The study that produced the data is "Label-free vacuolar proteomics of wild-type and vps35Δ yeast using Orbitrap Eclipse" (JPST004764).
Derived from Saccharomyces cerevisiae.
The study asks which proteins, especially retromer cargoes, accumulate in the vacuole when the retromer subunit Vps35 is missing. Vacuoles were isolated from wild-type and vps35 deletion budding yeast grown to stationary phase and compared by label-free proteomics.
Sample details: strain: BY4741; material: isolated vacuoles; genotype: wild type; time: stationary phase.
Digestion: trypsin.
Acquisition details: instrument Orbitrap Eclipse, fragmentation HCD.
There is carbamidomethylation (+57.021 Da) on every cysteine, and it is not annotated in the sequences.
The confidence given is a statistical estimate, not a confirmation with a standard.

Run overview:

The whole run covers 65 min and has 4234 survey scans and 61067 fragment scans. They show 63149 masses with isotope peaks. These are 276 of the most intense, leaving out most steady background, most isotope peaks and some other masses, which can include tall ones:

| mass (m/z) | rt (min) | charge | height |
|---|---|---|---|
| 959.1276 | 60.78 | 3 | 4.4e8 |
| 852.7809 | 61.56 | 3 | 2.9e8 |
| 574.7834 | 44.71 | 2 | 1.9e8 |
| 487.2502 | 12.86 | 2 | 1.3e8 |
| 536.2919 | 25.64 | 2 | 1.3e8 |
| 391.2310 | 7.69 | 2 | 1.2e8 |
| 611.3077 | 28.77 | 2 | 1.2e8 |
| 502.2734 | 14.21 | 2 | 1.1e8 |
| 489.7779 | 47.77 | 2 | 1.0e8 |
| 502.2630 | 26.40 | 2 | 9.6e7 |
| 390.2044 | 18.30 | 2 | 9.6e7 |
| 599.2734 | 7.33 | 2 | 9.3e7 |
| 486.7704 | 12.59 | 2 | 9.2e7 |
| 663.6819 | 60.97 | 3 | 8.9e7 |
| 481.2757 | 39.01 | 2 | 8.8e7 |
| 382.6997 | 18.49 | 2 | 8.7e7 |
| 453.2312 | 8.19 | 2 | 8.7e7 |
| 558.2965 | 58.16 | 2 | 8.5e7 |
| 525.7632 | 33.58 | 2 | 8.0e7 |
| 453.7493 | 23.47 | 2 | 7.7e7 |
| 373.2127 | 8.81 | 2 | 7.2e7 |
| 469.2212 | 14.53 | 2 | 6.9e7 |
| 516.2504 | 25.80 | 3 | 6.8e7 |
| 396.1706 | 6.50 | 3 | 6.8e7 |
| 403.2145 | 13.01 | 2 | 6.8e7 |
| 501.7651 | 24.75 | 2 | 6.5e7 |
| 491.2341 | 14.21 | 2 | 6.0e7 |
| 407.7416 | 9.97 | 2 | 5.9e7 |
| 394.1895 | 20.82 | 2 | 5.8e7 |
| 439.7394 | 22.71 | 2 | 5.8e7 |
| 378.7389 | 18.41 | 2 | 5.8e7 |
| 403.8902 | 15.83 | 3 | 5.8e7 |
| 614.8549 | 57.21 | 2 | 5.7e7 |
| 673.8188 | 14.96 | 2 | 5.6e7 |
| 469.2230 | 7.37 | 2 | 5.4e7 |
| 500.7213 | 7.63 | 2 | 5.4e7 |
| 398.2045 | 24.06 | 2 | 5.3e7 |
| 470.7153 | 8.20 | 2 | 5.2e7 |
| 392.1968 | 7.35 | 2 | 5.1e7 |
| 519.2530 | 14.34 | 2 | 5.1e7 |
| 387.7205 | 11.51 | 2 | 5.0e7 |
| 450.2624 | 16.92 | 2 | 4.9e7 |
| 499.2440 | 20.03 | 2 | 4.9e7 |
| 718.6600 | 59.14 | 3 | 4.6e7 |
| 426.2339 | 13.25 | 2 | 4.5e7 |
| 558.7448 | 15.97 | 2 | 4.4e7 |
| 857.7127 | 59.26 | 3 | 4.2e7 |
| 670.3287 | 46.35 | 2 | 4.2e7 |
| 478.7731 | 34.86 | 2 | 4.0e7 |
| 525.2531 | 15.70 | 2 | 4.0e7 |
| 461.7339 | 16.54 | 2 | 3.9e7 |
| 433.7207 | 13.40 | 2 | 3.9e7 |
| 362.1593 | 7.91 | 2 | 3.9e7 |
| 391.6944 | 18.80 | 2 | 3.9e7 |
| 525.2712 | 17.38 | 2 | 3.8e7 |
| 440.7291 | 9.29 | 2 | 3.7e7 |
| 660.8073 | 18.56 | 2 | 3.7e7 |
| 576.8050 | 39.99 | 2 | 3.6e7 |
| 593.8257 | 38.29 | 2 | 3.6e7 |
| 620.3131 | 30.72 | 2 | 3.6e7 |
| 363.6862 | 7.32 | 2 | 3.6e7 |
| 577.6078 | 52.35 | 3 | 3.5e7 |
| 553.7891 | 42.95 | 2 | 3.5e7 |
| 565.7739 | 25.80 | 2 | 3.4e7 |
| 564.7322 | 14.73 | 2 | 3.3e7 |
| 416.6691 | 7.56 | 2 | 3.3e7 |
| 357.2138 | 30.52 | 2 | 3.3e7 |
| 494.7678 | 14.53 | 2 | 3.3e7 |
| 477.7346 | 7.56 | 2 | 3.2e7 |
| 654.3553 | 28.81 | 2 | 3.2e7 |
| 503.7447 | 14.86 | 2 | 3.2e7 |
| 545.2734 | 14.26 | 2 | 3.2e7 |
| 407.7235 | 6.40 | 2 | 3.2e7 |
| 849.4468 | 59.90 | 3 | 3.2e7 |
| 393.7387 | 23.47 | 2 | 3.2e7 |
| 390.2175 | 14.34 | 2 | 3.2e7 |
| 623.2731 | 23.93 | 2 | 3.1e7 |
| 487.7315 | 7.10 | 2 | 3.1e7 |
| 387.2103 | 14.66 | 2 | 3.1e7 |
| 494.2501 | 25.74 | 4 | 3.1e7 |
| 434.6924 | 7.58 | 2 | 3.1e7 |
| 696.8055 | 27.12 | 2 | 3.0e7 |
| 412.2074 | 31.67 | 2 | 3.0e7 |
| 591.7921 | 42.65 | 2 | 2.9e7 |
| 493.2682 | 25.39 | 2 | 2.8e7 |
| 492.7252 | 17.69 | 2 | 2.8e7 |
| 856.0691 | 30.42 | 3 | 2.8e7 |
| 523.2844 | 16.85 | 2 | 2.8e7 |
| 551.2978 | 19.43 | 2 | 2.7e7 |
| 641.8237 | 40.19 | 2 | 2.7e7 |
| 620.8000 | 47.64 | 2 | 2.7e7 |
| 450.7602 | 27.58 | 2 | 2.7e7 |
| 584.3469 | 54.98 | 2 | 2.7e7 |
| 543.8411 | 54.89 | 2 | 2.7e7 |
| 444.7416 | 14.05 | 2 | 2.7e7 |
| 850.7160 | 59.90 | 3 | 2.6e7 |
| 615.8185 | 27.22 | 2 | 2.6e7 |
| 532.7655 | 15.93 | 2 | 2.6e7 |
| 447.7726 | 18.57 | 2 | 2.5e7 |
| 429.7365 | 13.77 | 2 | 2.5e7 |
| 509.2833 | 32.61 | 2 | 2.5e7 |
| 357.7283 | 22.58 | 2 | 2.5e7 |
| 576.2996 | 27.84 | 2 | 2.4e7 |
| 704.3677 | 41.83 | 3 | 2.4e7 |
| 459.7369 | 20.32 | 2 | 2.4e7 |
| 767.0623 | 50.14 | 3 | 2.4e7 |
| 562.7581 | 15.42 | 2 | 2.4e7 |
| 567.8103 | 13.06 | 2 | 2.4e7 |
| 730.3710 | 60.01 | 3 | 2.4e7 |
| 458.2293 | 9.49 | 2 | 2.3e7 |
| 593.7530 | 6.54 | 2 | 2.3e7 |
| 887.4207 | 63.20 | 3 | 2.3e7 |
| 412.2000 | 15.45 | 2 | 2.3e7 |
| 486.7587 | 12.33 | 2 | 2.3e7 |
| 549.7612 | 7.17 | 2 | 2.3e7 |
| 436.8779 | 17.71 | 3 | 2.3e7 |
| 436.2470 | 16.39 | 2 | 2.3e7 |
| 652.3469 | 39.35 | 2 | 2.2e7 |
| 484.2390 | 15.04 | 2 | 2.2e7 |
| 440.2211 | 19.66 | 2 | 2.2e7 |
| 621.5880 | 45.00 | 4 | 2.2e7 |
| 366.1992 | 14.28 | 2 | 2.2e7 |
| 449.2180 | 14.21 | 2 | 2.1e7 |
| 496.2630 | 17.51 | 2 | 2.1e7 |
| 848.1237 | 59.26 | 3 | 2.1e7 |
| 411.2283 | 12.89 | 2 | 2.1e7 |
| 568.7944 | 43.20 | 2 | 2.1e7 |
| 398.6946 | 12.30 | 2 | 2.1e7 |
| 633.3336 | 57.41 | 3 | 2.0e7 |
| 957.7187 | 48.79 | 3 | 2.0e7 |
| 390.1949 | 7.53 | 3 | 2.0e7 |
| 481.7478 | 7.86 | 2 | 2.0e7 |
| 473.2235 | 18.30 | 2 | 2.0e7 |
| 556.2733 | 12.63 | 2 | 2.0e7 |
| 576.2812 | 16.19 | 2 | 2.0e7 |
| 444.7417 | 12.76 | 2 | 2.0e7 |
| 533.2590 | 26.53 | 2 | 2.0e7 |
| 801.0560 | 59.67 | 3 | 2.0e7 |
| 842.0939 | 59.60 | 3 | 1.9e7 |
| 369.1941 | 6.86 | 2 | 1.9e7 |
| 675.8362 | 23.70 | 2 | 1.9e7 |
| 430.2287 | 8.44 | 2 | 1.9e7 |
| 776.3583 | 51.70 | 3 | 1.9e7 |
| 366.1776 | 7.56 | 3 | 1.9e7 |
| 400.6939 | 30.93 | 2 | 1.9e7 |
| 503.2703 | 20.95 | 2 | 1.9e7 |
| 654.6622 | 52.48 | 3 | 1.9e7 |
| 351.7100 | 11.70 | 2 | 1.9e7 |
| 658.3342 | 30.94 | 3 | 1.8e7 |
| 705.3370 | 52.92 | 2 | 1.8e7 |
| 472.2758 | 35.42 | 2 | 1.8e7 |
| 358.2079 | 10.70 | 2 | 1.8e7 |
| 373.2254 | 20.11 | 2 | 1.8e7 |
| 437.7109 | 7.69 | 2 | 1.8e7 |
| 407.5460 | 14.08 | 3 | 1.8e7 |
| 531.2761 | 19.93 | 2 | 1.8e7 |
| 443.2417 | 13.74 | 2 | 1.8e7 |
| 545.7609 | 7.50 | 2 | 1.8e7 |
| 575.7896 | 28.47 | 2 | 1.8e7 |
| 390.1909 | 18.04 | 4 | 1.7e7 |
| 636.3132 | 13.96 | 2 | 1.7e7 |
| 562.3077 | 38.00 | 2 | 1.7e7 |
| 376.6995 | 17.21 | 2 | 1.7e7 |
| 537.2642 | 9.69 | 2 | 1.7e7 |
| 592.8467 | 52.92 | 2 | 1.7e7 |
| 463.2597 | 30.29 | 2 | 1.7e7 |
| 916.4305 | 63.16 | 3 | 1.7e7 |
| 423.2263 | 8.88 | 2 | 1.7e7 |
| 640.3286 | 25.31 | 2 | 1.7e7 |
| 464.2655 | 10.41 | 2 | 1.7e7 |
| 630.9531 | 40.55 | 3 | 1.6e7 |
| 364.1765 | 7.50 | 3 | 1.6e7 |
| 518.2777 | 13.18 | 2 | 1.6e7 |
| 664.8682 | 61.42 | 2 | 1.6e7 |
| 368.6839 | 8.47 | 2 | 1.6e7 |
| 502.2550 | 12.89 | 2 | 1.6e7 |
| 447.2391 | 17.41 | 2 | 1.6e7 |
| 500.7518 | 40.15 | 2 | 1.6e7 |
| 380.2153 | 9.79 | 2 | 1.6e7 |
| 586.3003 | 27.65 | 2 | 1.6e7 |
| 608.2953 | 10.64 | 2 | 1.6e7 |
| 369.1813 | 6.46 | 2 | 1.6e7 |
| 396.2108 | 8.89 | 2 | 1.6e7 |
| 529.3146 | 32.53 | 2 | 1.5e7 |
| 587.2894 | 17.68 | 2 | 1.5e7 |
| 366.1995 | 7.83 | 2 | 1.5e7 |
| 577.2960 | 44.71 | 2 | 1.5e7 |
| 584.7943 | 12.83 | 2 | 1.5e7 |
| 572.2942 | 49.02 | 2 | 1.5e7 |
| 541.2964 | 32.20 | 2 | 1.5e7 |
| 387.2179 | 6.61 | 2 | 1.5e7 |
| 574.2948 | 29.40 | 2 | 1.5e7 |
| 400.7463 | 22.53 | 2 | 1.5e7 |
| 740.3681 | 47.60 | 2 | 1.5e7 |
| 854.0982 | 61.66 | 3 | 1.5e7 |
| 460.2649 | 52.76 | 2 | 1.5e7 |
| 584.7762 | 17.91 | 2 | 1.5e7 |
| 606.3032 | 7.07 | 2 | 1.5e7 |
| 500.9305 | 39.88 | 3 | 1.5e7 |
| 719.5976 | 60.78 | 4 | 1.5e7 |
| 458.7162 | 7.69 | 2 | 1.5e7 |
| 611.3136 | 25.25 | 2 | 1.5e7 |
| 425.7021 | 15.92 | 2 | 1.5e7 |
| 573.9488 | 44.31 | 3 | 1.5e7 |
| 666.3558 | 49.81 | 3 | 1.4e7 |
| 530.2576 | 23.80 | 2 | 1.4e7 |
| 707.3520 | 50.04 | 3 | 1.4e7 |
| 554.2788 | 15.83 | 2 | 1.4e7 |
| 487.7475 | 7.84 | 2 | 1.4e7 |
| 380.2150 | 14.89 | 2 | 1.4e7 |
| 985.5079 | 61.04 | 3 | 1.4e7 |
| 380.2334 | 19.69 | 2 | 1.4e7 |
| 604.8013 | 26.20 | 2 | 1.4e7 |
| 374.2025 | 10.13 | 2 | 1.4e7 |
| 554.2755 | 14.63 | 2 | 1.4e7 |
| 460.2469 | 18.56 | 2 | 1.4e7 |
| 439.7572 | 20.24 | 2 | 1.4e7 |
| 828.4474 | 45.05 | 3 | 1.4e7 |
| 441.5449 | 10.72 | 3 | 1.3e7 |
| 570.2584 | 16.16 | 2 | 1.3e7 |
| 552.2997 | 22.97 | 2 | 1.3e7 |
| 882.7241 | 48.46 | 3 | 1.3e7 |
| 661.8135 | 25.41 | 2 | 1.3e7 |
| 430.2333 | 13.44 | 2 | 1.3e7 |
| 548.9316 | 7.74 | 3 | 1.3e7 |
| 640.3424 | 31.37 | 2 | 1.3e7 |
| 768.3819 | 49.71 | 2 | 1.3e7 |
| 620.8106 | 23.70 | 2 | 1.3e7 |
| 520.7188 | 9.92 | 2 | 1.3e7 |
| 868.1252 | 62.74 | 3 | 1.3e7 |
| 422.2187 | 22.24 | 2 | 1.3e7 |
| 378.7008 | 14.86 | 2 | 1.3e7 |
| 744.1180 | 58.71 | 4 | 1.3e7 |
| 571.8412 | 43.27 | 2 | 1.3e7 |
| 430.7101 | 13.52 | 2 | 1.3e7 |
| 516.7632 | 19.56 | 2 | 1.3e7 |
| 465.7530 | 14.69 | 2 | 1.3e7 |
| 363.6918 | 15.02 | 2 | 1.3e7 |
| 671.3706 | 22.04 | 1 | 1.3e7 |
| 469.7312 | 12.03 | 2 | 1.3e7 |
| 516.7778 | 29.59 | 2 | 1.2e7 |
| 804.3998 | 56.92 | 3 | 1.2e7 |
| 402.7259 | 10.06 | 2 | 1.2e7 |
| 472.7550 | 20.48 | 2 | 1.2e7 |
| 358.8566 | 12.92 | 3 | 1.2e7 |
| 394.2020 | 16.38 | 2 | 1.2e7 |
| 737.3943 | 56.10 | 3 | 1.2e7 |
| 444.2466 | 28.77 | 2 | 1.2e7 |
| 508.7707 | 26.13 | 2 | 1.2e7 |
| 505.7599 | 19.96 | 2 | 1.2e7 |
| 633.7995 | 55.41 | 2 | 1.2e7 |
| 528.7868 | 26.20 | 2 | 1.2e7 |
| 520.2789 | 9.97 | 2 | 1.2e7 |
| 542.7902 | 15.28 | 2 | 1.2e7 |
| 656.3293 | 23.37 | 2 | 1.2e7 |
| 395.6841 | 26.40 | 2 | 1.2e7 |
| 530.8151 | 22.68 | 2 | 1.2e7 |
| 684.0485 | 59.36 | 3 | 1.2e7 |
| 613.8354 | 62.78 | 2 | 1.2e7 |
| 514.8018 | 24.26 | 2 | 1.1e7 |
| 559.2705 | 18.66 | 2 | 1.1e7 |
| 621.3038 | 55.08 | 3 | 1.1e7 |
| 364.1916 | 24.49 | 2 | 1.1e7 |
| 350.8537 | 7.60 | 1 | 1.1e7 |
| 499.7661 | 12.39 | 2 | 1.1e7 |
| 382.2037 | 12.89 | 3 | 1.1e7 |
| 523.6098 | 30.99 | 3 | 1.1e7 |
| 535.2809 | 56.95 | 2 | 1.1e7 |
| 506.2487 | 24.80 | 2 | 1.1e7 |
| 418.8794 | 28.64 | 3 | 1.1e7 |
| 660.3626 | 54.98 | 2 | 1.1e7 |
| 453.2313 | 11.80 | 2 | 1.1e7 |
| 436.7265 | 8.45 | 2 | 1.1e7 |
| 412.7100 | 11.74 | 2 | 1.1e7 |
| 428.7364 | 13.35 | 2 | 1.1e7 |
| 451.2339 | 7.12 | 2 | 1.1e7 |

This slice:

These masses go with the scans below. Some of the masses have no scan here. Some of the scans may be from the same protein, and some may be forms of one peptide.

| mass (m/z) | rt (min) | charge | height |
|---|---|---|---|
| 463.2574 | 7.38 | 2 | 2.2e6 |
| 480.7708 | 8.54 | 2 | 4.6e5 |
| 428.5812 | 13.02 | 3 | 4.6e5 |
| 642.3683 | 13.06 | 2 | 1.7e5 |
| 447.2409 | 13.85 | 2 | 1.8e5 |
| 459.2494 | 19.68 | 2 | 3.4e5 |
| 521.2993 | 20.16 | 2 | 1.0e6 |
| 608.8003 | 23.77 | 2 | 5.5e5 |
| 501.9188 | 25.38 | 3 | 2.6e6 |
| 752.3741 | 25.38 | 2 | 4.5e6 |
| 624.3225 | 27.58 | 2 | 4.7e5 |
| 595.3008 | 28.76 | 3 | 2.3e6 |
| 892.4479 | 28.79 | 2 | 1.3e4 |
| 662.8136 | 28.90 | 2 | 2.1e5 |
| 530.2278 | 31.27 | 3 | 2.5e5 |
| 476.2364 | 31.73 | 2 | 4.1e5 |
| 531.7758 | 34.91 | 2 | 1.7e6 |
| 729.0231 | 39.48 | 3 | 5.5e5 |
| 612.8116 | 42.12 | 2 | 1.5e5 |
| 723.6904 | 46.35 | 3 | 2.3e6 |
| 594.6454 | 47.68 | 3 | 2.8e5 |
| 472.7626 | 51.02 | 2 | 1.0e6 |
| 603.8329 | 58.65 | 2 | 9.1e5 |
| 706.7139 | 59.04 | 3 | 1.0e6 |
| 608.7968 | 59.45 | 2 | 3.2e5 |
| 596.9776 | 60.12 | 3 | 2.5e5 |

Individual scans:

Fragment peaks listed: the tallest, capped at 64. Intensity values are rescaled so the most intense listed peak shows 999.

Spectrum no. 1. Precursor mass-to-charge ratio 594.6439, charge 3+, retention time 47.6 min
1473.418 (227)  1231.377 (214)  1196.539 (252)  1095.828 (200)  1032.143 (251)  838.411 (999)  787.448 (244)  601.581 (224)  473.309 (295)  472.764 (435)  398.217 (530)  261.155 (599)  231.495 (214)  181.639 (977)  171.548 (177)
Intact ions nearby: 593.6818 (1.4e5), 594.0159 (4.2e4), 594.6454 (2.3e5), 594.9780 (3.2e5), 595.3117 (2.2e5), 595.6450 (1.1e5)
Matches:
1) LFHPDLDPM[Oxidation]NIIVNK (90%)
Fragment assignments: b7 at 838.41 | b2 at 261.16 | b3 at 398.22 | y8^2 at 472.76 | y4 at 473.31 | b10 at 1196.54

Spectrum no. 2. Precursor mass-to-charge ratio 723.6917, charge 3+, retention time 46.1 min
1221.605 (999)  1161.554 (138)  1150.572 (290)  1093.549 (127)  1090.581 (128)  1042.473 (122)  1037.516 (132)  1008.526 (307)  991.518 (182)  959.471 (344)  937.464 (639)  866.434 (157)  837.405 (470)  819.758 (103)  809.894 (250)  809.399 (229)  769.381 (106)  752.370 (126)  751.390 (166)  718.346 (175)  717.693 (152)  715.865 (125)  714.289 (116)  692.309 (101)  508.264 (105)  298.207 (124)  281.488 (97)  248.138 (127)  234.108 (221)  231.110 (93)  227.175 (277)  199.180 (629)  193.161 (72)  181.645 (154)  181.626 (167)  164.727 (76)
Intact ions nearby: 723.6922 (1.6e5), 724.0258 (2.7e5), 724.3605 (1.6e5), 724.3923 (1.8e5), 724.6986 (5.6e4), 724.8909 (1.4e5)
Matches:
1) ANSGHPGAPLGMAPAAHVLWSQ (60%)
Fragment assignments: b11 at 959.47 | y9 at 1008.53 | b18-H2O^2 at 809.89 | y2 at 234.11 | y9-NH3 at 991.52 | y6-H2O at 751.39 | b19-H2O^2 at 866.43 | precursor-H2O^3 at 717.69 | b13 at 1161.55 | y6-NH3 at 752.37 | b17^2 at 769.38 | b8 at 692.31

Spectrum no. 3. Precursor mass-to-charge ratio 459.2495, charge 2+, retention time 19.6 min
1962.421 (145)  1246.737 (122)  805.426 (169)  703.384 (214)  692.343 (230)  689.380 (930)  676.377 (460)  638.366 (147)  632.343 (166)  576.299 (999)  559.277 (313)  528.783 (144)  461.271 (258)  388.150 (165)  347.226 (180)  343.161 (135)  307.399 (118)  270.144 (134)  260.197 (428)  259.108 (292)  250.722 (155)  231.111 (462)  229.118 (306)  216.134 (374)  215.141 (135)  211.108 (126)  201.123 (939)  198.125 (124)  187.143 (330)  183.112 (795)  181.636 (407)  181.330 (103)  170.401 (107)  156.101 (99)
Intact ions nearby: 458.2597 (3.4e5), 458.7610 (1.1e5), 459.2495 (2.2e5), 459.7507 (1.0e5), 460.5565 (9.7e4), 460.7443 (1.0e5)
Matches:
1) EVIDNSKL (99%)
Fragment assignments: y5 at 576.30 | a2 at 201.12 | y6 at 689.38 | y2 at 260.20 | int(SK) at 216.13 | y5-NH3 at 559.28 | b2 at 229.12 | y4 at 461.27 | y3 at 347.23 | int(IDN) at 343.16 | b2-H2O at 211.11 | int(SK-H2O) at 198.13

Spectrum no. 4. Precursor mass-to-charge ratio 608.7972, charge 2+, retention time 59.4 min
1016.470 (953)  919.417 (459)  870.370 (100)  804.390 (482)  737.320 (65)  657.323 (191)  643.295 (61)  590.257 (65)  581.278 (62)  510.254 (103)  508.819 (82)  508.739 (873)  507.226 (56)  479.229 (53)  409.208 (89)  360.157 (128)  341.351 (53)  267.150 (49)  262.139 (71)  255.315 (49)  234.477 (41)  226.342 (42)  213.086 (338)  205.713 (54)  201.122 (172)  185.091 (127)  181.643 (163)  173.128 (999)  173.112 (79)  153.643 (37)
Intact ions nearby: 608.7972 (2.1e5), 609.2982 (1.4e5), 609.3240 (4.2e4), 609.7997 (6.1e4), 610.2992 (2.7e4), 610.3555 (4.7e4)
Matches:
1) SLPDFFTFDK (99%)
Fragment assignments: a2 at 173.13 | y8 at 1016.47 | y8^2 at 508.74 | y6 at 804.39 | y7 at 919.42 | int(PD) at 213.09 | y5 at 657.32 | b2 at 201.12 | int(PDF) at 360.16 | int(PD-CO) at 185.09 | y4 at 510.25 | y3 at 409.21 | y2 at 262.14 | int(PDFF) at 507.23

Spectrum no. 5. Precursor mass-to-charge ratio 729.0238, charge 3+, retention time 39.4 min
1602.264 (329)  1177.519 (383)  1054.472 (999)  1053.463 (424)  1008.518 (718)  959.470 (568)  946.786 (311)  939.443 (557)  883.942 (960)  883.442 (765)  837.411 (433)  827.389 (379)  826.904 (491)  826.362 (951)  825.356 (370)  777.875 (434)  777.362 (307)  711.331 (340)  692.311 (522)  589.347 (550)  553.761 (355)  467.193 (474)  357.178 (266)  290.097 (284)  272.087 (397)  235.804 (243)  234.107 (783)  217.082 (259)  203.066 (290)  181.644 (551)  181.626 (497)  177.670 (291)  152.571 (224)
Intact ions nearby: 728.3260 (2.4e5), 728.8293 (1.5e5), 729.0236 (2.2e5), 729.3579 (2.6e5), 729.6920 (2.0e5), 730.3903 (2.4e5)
Matches:
1) ANSGHPGAPLGM[Oxidation]APAAHVLWSQ (90%)
Fragment assignments: b19^2 iso1 at 883.94 | y2 at 234.11 | b19^2 at 883.44 | y9 at 1008.52 | b11 at 959.47 | int(PAAHVL) at 589.35 | b8 at 692.31 | b18^2 at 826.90 | b5 at 467.19 | b13 at 1177.52 | b12^2 at 553.76 | b17^2 at 777.36 | y2-NH3 at 217.08

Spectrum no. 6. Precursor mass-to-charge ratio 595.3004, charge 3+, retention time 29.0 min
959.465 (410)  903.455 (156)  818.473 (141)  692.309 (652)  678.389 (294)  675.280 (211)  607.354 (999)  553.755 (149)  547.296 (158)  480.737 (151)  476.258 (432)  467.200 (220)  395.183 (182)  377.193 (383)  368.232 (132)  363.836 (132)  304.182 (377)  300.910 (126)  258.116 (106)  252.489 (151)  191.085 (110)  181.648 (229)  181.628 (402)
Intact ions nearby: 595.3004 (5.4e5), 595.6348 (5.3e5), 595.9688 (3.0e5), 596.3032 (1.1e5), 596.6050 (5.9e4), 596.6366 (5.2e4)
Compared with scan 5, the neutral mass is about 401.17 Da lighter. The peaks in common include that scan's b5, b8, b11 and b12^2. Moved by the same mass: scan 5's y9 to 607.35 (y6 here).
Matches:
1) ANSGHPGAPLGM[Oxidation]APAAHVL (90%)
Fragment assignments: y6 at 607.35 | b8 at 692.31 | int(PAAHV) at 476.26 | b11 at 959.47 | int(PAAH) at 377.19 | y6^2 at 304.18 | y7 at 678.39 | b5 at 467.20 | b8-NH3 at 675.28 | b9^2 at 395.18 | b12^2 at 553.76 | y3 at 368.23

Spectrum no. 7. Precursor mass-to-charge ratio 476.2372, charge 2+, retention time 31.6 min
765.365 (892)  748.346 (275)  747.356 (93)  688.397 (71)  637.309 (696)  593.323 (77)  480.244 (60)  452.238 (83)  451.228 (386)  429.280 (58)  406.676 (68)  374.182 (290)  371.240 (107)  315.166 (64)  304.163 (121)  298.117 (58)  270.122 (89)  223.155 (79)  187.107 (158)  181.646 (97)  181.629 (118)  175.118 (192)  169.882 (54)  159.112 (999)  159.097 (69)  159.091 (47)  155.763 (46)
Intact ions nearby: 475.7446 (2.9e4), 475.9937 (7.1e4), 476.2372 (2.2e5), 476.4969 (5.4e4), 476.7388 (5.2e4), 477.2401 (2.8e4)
Matches:
1) SVQWFER (99%)
Fragment assignments: a2 at 159.11 | y5 at 765.37 | y4 at 637.31 | y3 at 451.23 | y5-H2O^2 at 374.18 | y5-NH3 at 748.35 | y1 at 175.12 | b2 at 187.11 | y2 at 304.16 | y5-H2O at 747.36 | b3 at 315.17 | immonium W at 159.09

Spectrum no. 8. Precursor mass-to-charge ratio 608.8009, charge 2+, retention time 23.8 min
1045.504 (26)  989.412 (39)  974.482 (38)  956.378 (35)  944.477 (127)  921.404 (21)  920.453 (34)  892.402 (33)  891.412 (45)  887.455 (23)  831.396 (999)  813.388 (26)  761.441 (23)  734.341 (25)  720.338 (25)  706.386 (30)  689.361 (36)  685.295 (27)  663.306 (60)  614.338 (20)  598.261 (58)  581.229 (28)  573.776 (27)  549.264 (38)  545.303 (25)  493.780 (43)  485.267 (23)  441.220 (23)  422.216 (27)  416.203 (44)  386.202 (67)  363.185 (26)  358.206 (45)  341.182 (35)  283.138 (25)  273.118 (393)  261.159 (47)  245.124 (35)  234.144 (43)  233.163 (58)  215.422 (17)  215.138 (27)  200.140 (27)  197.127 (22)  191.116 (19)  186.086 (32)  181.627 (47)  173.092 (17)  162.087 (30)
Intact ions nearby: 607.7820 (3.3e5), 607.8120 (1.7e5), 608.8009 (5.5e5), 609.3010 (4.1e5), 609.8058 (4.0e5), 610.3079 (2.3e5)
Matches:
1) SGQLPANWESK (99%)
Fragment assignments: y7 at 831.40 | b3 at 273.12 | y8 at 944.48 | b4 at 386.20 | y5 at 663.31 | int(PANWE) at 598.26 | a4 at 358.21 | y7^2 at 416.20 | y2 at 234.14 | y4 at 549.26 | a3 at 245.12 | int(GQ) at 186.09 | int(PANWES) at 685.30 | y7-H2O at 813.39 | y3 at 363.19 | int(PAN) at 283.14 | y6 at 734.34

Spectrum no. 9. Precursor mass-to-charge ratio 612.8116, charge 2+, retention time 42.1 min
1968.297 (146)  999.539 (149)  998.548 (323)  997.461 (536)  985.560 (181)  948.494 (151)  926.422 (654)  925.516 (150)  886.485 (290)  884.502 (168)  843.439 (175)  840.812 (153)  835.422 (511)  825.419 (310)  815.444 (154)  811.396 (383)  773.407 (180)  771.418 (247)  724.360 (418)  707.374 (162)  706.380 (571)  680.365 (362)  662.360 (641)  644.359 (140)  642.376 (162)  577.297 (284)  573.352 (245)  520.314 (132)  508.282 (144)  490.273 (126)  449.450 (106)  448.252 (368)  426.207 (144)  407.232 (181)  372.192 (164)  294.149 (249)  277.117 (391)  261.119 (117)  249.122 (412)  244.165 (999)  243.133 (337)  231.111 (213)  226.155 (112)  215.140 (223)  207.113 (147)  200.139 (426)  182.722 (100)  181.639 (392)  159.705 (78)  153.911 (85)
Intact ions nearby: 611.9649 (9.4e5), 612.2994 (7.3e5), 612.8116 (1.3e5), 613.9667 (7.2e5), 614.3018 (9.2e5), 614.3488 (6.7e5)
Matches:
1) EFIEGELLM[Oxidation]K (99%)
Fragment assignments: y6 at 706.38 | y7 at 835.42 | a2 at 249.12 | b2 at 277.12 | y2 at 294.15 | y3 at 407.23 | y8-CH4SO at 884.50 | b3-H2O at 372.19 | y8 at 948.49 | y4 at 520.31

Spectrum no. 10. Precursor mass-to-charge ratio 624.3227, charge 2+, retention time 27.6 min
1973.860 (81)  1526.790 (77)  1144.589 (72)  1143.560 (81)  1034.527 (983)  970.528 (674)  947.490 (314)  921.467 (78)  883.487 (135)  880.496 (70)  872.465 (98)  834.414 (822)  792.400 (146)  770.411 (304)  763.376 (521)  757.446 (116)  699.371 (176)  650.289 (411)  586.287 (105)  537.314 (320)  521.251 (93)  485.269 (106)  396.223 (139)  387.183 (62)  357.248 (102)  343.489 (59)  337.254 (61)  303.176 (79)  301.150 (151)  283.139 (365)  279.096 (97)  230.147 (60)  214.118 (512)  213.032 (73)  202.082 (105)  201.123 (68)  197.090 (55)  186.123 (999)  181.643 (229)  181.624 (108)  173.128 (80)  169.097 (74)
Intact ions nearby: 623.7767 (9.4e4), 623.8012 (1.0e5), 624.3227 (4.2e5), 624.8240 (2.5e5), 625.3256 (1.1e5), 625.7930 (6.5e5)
Matches:
1) NVSLAIEM[Oxidation]AQR (99%)
Fragment assignments: a2 at 186.12 | y9 at 1034.53 | y7 at 834.41 | y9-CH4SO at 970.53 | y6 at 763.38 | b2 at 214.12 | y5 at 650.29 | b3-H2O at 283.14 | y8 at 947.49 | y7-CH4SO at 770.41 | b3 at 301.15 | b4-H2O at 396.22 | b5 at 485.27 | y4 at 521.25 | int(SL-CO) at 173.13 | y2 at 303.18 | int(SL) at 201.12 | b2-NH3 at 197.09

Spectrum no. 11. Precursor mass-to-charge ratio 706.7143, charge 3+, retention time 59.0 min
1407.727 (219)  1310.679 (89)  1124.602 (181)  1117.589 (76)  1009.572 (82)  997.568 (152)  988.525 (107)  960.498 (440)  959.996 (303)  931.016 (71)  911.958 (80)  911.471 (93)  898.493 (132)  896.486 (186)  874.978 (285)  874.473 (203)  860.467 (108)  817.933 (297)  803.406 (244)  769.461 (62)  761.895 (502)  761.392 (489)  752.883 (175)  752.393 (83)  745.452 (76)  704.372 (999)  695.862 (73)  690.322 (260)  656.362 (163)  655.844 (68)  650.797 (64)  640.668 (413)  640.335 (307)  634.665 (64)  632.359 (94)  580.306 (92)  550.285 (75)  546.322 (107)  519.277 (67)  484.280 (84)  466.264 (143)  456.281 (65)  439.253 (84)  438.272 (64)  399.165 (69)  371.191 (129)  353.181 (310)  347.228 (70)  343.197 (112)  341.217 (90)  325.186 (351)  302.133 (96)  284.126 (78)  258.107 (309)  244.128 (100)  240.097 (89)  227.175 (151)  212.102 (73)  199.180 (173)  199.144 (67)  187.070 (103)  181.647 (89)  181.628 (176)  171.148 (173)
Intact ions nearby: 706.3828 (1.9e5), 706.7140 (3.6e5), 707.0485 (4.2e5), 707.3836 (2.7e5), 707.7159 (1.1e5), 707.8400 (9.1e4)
Matches:
1) EGAILINPWDINHVAQSIK (99%)
Fragment assignments: y12^2 at 704.37 | y13^2 iso1 at 761.90 | y13^2 at 761.39 | int(INP) at 325.19 | b4-H2O at 353.18 | b3 at 258.11 | y14^2 at 817.93 | y15^2 iso1 at 874.98 | y12 at 1407.73 | y15^2 at 874.47 | y8 at 896.49 | y10 at 1124.60 | y13-NH3^2 at 752.88 | int(IL-CO) at 199.18 | int(IL) at 227.18 | b5-H2O at 466.26 | b4 at 371.19 | a4 at 343.20 | y5 at 546.32 | b2 at 187.07 | int(LIN) at 341.22 | y11 at 1310.68 | b3-H2O at 240.10 | b5 at 484.28 | y13-H2O^2 at 752.39 | y9 at 1009.57 | int(NP) at 212.10 | y12-NH3^2 at 695.86 | y16^2 at 931.02 | y3 at 347.23 | int(PWD) at 399.17 | y11^2 at 655.84 | a5 at 456.28 | int(LINP) at 438.27

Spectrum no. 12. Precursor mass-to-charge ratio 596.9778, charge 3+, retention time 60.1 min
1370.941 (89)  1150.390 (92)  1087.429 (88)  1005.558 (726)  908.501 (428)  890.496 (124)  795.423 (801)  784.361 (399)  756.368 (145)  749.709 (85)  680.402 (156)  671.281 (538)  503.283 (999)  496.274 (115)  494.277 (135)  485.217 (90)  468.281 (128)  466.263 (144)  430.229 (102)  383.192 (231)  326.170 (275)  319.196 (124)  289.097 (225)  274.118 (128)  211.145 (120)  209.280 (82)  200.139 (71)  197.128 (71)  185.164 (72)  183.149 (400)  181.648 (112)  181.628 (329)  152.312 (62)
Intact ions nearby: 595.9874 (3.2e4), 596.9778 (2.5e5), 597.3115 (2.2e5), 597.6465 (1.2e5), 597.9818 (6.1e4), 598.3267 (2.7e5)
Matches:
1) CQPVEGLPLDTLFTAK (99%)
Fragment assignments: y9^2 at 503.28 | y7 at 795.42 | y9 at 1005.56 | b6 at 671.28 | y8 at 908.50 | int(LP-CO) at 183.15 | b7 at 784.36 | int(PVE) at 326.17 | int(PVEG) at 383.19 | b2 at 289.10 | y6 at 680.40 | a7 at 756.37 | y4 at 466.26 | y9-H2O^2 at 494.28 | y3 at 319.20 | y8-H2O at 890.50 | int(LP) at 211.15 | int(PVEGL) at 496.27 | b4 at 485.22 | int(PV) at 197.13 | y2-H2O at 200.14

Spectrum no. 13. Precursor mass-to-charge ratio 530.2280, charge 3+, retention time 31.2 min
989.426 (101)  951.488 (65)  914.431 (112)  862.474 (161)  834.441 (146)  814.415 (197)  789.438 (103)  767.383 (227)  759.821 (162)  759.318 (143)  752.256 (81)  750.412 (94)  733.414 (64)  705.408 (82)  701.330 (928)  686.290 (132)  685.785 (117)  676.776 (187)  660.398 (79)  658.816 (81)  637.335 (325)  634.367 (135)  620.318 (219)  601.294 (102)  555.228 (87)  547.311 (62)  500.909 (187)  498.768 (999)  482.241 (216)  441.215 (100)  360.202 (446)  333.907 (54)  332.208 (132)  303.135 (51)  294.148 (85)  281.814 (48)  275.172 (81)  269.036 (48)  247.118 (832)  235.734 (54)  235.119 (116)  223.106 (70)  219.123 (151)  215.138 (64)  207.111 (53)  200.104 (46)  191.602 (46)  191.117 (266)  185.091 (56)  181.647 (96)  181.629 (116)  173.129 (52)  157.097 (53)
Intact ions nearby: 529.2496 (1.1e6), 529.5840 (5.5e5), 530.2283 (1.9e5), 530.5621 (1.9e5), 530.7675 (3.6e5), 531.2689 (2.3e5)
Matches:
1) AFEDHSWDYYQK (70%)
Fragment assignments: a2 at 191.12 | y10-H2O^2 at 676.78 | y11^2 iso1 at 759.82 | y11^2 at 759.32 | y10^2 iso1 at 686.29 | y10^2 at 685.79 | y4 at 601.29 | y7 at 989.43 | y8-NH3^2 at 555.23 | y2 at 275.17

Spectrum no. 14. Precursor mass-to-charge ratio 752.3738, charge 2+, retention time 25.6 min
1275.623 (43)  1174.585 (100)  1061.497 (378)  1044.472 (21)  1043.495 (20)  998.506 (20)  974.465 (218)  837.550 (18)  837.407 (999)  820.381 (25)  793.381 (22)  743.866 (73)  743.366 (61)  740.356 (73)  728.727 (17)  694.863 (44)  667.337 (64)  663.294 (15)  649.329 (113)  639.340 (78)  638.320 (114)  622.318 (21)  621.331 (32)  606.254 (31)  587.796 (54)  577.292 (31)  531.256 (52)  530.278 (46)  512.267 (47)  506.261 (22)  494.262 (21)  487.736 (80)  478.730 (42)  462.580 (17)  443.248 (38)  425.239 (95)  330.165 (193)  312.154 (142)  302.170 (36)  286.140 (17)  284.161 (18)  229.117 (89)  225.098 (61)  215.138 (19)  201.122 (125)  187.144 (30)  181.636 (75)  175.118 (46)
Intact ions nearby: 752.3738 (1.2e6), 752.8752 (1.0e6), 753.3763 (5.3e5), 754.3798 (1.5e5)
Matches:
1) DLTISHPYATTER (99%)
Fragment assignments: y7 at 837.41 | y9 at 1061.50 | y8 at 974.47 | b3 at 330.17 | b3-H2O at 312.15 | a2 at 201.12 | y11^2 at 638.32 | b6-H2O at 649.33 | y10 at 1174.59 | b4-H2O at 425.24 | b2 at 229.12 | y8^2 at 487.74 | a6 at 639.34 | precursor-NH3^2 at 743.87 | y6 at 740.36 | b6 at 667.34 | precursor-H2O^2 at 743.37 | int(SH) at 225.10 | y10^2 at 587.80 | y9^2 at 531.26 | b5-H2O at 512.27 | b5 at 530.28 | y1 at 175.12 | y12^2 at 694.86 | y11 at 1275.62 | y8-H2O^2 at 478.73 | b4 at 443.25 | a3 at 302.17 | y5 at 577.29 | int(LT-CO) at 187.14 | y7-NH3 at 820.38 | y4 at 506.26 | y9-NH3 at 1044.47 | y9-H2O at 1043.50 | b9 at 998.51 | int(LT) at 215.14 | int(PYATTE) at 663.29

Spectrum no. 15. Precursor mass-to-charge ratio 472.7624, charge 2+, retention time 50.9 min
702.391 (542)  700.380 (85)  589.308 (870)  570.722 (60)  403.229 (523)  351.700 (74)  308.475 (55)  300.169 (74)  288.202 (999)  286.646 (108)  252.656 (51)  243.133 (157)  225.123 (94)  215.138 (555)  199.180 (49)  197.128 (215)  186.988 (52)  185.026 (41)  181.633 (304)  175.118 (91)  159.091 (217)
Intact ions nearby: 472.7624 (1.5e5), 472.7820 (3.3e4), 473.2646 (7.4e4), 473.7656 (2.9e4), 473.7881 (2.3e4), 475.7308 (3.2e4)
Matches:
1) ELLWDLR (99%)
Fragment assignments: y2 at 288.20 | y4 at 589.31 | a2 at 215.14 | y5 at 702.39 | y3 at 403.23 | immonium W at 159.09 | b2 at 243.13 | y4-NH3^2 at 286.65 | b2-H2O at 225.12 | y1 at 175.12 | y5^2 at 351.70 | int(LW) at 300.17

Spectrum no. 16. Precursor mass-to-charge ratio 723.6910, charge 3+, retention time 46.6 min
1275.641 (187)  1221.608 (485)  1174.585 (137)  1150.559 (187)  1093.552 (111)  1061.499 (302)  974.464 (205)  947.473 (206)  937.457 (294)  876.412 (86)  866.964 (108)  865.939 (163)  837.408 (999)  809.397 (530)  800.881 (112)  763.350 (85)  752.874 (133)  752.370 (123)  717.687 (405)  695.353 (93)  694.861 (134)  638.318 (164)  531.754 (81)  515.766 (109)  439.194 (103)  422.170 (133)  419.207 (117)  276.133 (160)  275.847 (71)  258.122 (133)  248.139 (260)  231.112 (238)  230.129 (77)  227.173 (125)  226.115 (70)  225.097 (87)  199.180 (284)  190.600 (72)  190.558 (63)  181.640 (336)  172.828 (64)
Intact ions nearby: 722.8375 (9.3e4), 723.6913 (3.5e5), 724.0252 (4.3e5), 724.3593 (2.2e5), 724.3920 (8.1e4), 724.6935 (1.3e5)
Against scan 14, this peptide measures about 665.32 Da heavier. The peaks in common include scan 14's y7, y8, y9, y10, y11, y11^2 and y12^2.
Matches:
1) QFYINDLTISHPYATTER (99%)
Fragment assignments: y7 at 837.41 | y14^2 at 809.40 | precursor-H2O^3 at 717.69 | y9 at 1061.50 | a2 at 248.14 | y16^2 at 947.47 | y8 at 974.46 | y11 at 1275.64 | y11^2 at 638.32 | y15^2 at 865.94 | b2 at 276.13 | y10 at 1174.59 | y12^2 at 694.86 | b2-H2O at 258.12 | b3-NH3 at 422.17 | y13^2 iso1 at 752.87 | y13^2 at 752.37 | y7^2 at 419.21 | y14-NH3^2 at 800.88 | b3 at 439.19 | int(SH) at 225.10 | b7-H2O at 876.41 | b6-H2O at 763.35

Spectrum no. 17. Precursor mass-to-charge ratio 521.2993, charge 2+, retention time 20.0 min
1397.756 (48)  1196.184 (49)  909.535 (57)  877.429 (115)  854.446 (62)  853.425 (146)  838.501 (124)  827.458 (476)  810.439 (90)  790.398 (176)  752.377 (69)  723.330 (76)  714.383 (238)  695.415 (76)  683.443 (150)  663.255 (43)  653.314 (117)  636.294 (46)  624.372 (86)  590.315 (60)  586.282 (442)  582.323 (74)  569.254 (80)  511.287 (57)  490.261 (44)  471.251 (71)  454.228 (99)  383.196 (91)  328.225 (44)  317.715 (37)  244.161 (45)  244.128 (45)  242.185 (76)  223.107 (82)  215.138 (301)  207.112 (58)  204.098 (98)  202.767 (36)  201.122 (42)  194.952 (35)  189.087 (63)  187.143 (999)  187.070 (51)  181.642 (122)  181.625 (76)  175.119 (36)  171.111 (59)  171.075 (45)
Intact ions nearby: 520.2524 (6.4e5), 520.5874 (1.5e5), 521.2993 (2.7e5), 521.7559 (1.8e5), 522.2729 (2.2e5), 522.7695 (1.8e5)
Matches:
1) TILKPGVEAN (99%)
Fragment assignments: a2 at 187.14 | y8 at 827.46 | y6 at 586.28 | b2 at 215.14 | y7 at 714.38 | b8 at 838.50 | int(PGVEA) at 454.23 | y2 at 204.10 | y8-NH3 at 810.44 | y6-NH3 at 569.25 | int(LK) at 242.19 | b9 at 909.54 | y2-NH3 at 187.07 | b3 at 328.23

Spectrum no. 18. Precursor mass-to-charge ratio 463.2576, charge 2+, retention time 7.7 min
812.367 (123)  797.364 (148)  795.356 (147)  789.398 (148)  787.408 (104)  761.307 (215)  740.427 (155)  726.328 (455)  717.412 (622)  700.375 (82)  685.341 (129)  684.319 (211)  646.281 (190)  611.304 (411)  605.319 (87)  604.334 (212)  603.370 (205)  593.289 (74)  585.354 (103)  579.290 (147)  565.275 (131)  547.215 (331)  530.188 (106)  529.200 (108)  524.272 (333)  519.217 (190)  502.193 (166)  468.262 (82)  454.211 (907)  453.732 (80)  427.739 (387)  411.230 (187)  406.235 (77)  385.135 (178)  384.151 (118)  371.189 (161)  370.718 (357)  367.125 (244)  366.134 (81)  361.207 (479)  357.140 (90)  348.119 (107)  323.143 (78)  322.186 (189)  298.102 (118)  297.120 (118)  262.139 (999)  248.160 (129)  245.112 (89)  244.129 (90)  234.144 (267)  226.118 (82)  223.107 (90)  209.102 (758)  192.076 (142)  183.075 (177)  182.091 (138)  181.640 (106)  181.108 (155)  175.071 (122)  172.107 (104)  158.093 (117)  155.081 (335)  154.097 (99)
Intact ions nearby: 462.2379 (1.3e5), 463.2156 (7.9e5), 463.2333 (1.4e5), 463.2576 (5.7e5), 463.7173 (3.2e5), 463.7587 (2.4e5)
Matches:
1) AHIEQLSK (99%)
Fragment assignments: b2 at 209.10 | y6 at 717.41 | y7^2 at 427.74 | y2 at 234.14 | y5 at 604.33 | b3 at 322.19 | int(IEQ) at 371.19 | a2 at 181.11 | b5 at 579.29 | b4^2 at 226.12
Probable second peptide in the scan: NAHEILTK, charge 2, m/z 463.26; its peaks: y2 at 248.16 | b3 at 323.14 | b5 at 565.28 | y5 at 603.37 | y6 at 740.43

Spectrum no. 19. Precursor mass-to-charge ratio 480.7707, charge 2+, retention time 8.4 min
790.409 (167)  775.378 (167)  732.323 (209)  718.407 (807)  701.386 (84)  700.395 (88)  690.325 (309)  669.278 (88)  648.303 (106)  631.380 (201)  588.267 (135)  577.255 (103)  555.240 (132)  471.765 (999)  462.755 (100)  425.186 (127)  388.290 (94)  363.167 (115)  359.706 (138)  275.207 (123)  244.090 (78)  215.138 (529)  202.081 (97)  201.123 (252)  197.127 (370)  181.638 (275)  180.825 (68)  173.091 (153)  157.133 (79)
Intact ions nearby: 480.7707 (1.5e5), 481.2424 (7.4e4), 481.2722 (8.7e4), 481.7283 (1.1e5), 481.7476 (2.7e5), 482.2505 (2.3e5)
Matches: no confident match

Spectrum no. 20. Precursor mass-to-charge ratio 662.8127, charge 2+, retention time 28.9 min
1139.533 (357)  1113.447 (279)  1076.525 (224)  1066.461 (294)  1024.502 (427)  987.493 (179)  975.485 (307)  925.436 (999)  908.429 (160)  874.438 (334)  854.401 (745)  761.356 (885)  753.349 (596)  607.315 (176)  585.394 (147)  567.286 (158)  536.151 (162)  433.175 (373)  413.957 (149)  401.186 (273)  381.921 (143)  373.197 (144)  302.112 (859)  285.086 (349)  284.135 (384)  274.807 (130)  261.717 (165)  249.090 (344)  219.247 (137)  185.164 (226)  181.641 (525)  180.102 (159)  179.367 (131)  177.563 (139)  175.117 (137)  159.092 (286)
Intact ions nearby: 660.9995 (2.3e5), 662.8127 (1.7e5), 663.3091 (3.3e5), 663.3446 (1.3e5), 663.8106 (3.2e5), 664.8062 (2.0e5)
Matches:
1) M[Oxidation]TTTIGYGSLHAG (90%)
Fragment assignments: y8 at 761.36 | y3 at 284.14 | b4-H2O at 433.18 | b2 at 249.09 | y9 at 874.44 | y10 at 975.49 | y11 at 1076.53

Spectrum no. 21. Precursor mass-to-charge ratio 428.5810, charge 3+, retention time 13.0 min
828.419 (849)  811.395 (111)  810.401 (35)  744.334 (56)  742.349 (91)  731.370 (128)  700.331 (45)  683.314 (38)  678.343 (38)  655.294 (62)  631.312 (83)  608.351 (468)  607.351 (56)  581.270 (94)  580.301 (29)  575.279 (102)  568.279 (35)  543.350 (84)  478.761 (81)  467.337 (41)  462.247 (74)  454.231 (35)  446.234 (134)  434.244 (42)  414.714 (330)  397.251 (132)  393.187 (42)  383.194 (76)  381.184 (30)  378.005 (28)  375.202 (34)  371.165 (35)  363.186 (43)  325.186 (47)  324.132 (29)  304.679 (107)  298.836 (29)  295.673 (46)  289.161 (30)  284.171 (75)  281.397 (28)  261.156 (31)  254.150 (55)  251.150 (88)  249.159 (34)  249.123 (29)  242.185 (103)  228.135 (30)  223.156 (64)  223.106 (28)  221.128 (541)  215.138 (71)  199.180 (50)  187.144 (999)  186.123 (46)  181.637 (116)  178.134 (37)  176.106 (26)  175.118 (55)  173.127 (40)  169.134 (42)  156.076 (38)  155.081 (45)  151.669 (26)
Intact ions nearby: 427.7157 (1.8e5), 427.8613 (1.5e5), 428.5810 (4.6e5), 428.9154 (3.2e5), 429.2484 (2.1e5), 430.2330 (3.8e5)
Relative to scan 17, the neutral mass is about 242.14 Da heavier. Shared peaks include that scan's b2. Moved by the same mass: that scan's y2 to 446.23 (y4 here), y6 to 828.42 (y8 here).
Matches:
1) TILKPGVEANNK (99%)
Fragment assignments: a2 at 187.14 | y8 at 828.42 | y8^2 at 414.71 | y4 at 446.23 | y7 at 731.37 | y8-NH3 at 811.40 | int(LK) at 242.19 | y5 at 575.28 | y9^2 at 478.76 | int(PGVE) at 383.19 | b2 at 215.14 | int(PGV) at 254.15 | int(PG) at 155.08 | int(PGVEA) at 454.23 | y8-H2O at 810.40 | y3 at 375.20 | y2 at 261.16

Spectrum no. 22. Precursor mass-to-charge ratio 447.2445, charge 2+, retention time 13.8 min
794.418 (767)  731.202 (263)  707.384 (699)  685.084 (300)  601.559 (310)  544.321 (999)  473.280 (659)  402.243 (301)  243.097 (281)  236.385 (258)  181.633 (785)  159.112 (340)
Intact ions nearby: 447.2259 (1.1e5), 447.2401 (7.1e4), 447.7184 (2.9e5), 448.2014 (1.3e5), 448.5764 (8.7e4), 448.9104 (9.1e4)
Matches:
1) VSYAAGAVR (99%)
Fragment assignments: y6 at 544.32 | y8 at 794.42 | y7 at 707.38 | y5 at 473.28 | a2 at 159.11 | y4 at 402.24

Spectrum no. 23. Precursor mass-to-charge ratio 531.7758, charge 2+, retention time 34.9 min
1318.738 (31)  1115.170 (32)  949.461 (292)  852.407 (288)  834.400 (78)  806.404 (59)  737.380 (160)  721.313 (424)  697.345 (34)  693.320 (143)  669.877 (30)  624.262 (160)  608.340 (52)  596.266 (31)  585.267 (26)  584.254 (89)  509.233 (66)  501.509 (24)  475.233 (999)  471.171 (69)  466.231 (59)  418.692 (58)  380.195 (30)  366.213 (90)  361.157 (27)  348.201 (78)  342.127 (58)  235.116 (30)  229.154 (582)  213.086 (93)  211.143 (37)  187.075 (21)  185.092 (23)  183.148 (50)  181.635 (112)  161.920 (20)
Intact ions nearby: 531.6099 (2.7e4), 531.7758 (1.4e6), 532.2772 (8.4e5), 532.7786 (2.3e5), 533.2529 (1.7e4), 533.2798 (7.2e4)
Matches:
1) IPDEELHPL (99%)
Fragment assignments: y8^2 at 475.23 | y2 at 229.15 | int(PDEELH) at 721.31 | y8 at 949.46 | y7 at 852.41 | y6 at 737.38 | int(PD) at 213.09 | y3 at 366.21 | b5 at 584.25 | b7 at 834.40 | y3-H2O at 348.20 | int(PDEE) at 471.17 | int(EELH) at 509.23 | b8^2 at 466.23 | a7 at 806.40 | int(PDE) at 342.13 | y5 at 608.34 | a2 at 183.15 | b2 at 211.14 | b6 at 697.35 | int(ELH) at 380.20 | int(HP) at 235.12 | int(PD-CO) at 185.09

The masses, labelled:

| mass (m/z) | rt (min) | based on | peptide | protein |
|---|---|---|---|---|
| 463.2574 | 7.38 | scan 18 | AHIEQLSK | LDH1 |
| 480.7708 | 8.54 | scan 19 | unassigned | - |
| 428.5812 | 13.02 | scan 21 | TILKPGVEANNK | TKL1 |
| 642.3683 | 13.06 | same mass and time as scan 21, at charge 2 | TILKPGVEANNK | TKL1 |
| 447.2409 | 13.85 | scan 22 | VSYAAGAVR | TKL1 (or a close relative) |
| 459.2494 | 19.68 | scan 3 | EVIDNSKL | LDH1 |
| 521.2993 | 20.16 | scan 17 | TILKPGVEAN | TKL1 |
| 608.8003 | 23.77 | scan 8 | SGQLPANWESK | TKL1 |
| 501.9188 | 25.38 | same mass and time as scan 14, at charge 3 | DLTISHPYATTER | DPP1 |
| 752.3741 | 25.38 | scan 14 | DLTISHPYATTER | DPP1 |
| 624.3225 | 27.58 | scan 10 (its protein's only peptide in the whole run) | NVSLAIEM[Oxidation]AQR | SEC72 (rests on one peptide) |
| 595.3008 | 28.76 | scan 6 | ANSGHPGAPLGM[Oxidation]APAAHVL | TKL1 |
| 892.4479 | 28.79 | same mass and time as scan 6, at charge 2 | ANSGHPGAPLGM[Oxidation]APAAHVL | TKL1 |
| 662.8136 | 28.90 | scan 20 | M[Oxidation]TTTIGYGSLHAG | TKL1 |
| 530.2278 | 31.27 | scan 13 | AFEDHSWDYYQK (uncertain) | TPS3, if the peptide is right |
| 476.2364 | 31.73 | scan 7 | SVQWFER | ADE13 |
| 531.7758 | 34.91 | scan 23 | IPDEELHPL | DPP1 |
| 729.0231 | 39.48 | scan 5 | ANSGHPGAPLGM[Oxidation]APAAHVLWSQ | TKL1 |
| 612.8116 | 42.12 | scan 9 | EFIEGELLM[Oxidation]K | AIM9 |
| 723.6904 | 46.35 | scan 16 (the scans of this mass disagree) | QFYINDLTISHPYATTER | DPP1 |
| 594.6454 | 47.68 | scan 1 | LFHPDLDPM[Oxidation]NIIVNK | AIM9 |
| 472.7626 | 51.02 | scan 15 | ELLWDLR | ADE13 |
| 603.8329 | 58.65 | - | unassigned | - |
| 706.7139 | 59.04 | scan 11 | EGAILINPWDINHVAQSIK | TPS3 |
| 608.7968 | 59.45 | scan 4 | SLPDFFTFDK | TKL1 |
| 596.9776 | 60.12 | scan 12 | CQPVEGLPLDTLFTAK | DPP1 |

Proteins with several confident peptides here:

- Scans 1 and 9: 2 peptides of Altered inheritance of mitochondria protein 9, mitochondrial (AIM9, P40053). These scans cover residues 224-233 and 413-427 of its 627 residues.
- Scans 3 and 18: 2 peptides of Lipid droplet hydrolase 1 (LDH1, P38139). These scans cover residues 208-215 and 368-375 of its 375 residues.
- Scans 4, 5, 6, 8, 17, 20, 21 and 22: 8 peptides of Transketolase 1 (TKL1, P23254). These scans cover residues 26-47, 246-258, 300-311, 335-345, 446-454 and 587-596 of its 680 residues. 1 of the peptides could also come from a close relative. Scan 2 may belong here too.
- Scans 7 and 15: 2 peptides of Adenylosuccinate lyase (ADE13, Q05911). These scans cover residues 175-181 and 320-326 of its 482 residues.
- Scans 12, 14, 16 and 23: 4 peptides of Diacylglycerol pyrophosphate phosphatase 1 (DPP1, Q05521). These scans cover residues 44-61, 132-147 and 276-284 of its 289 residues.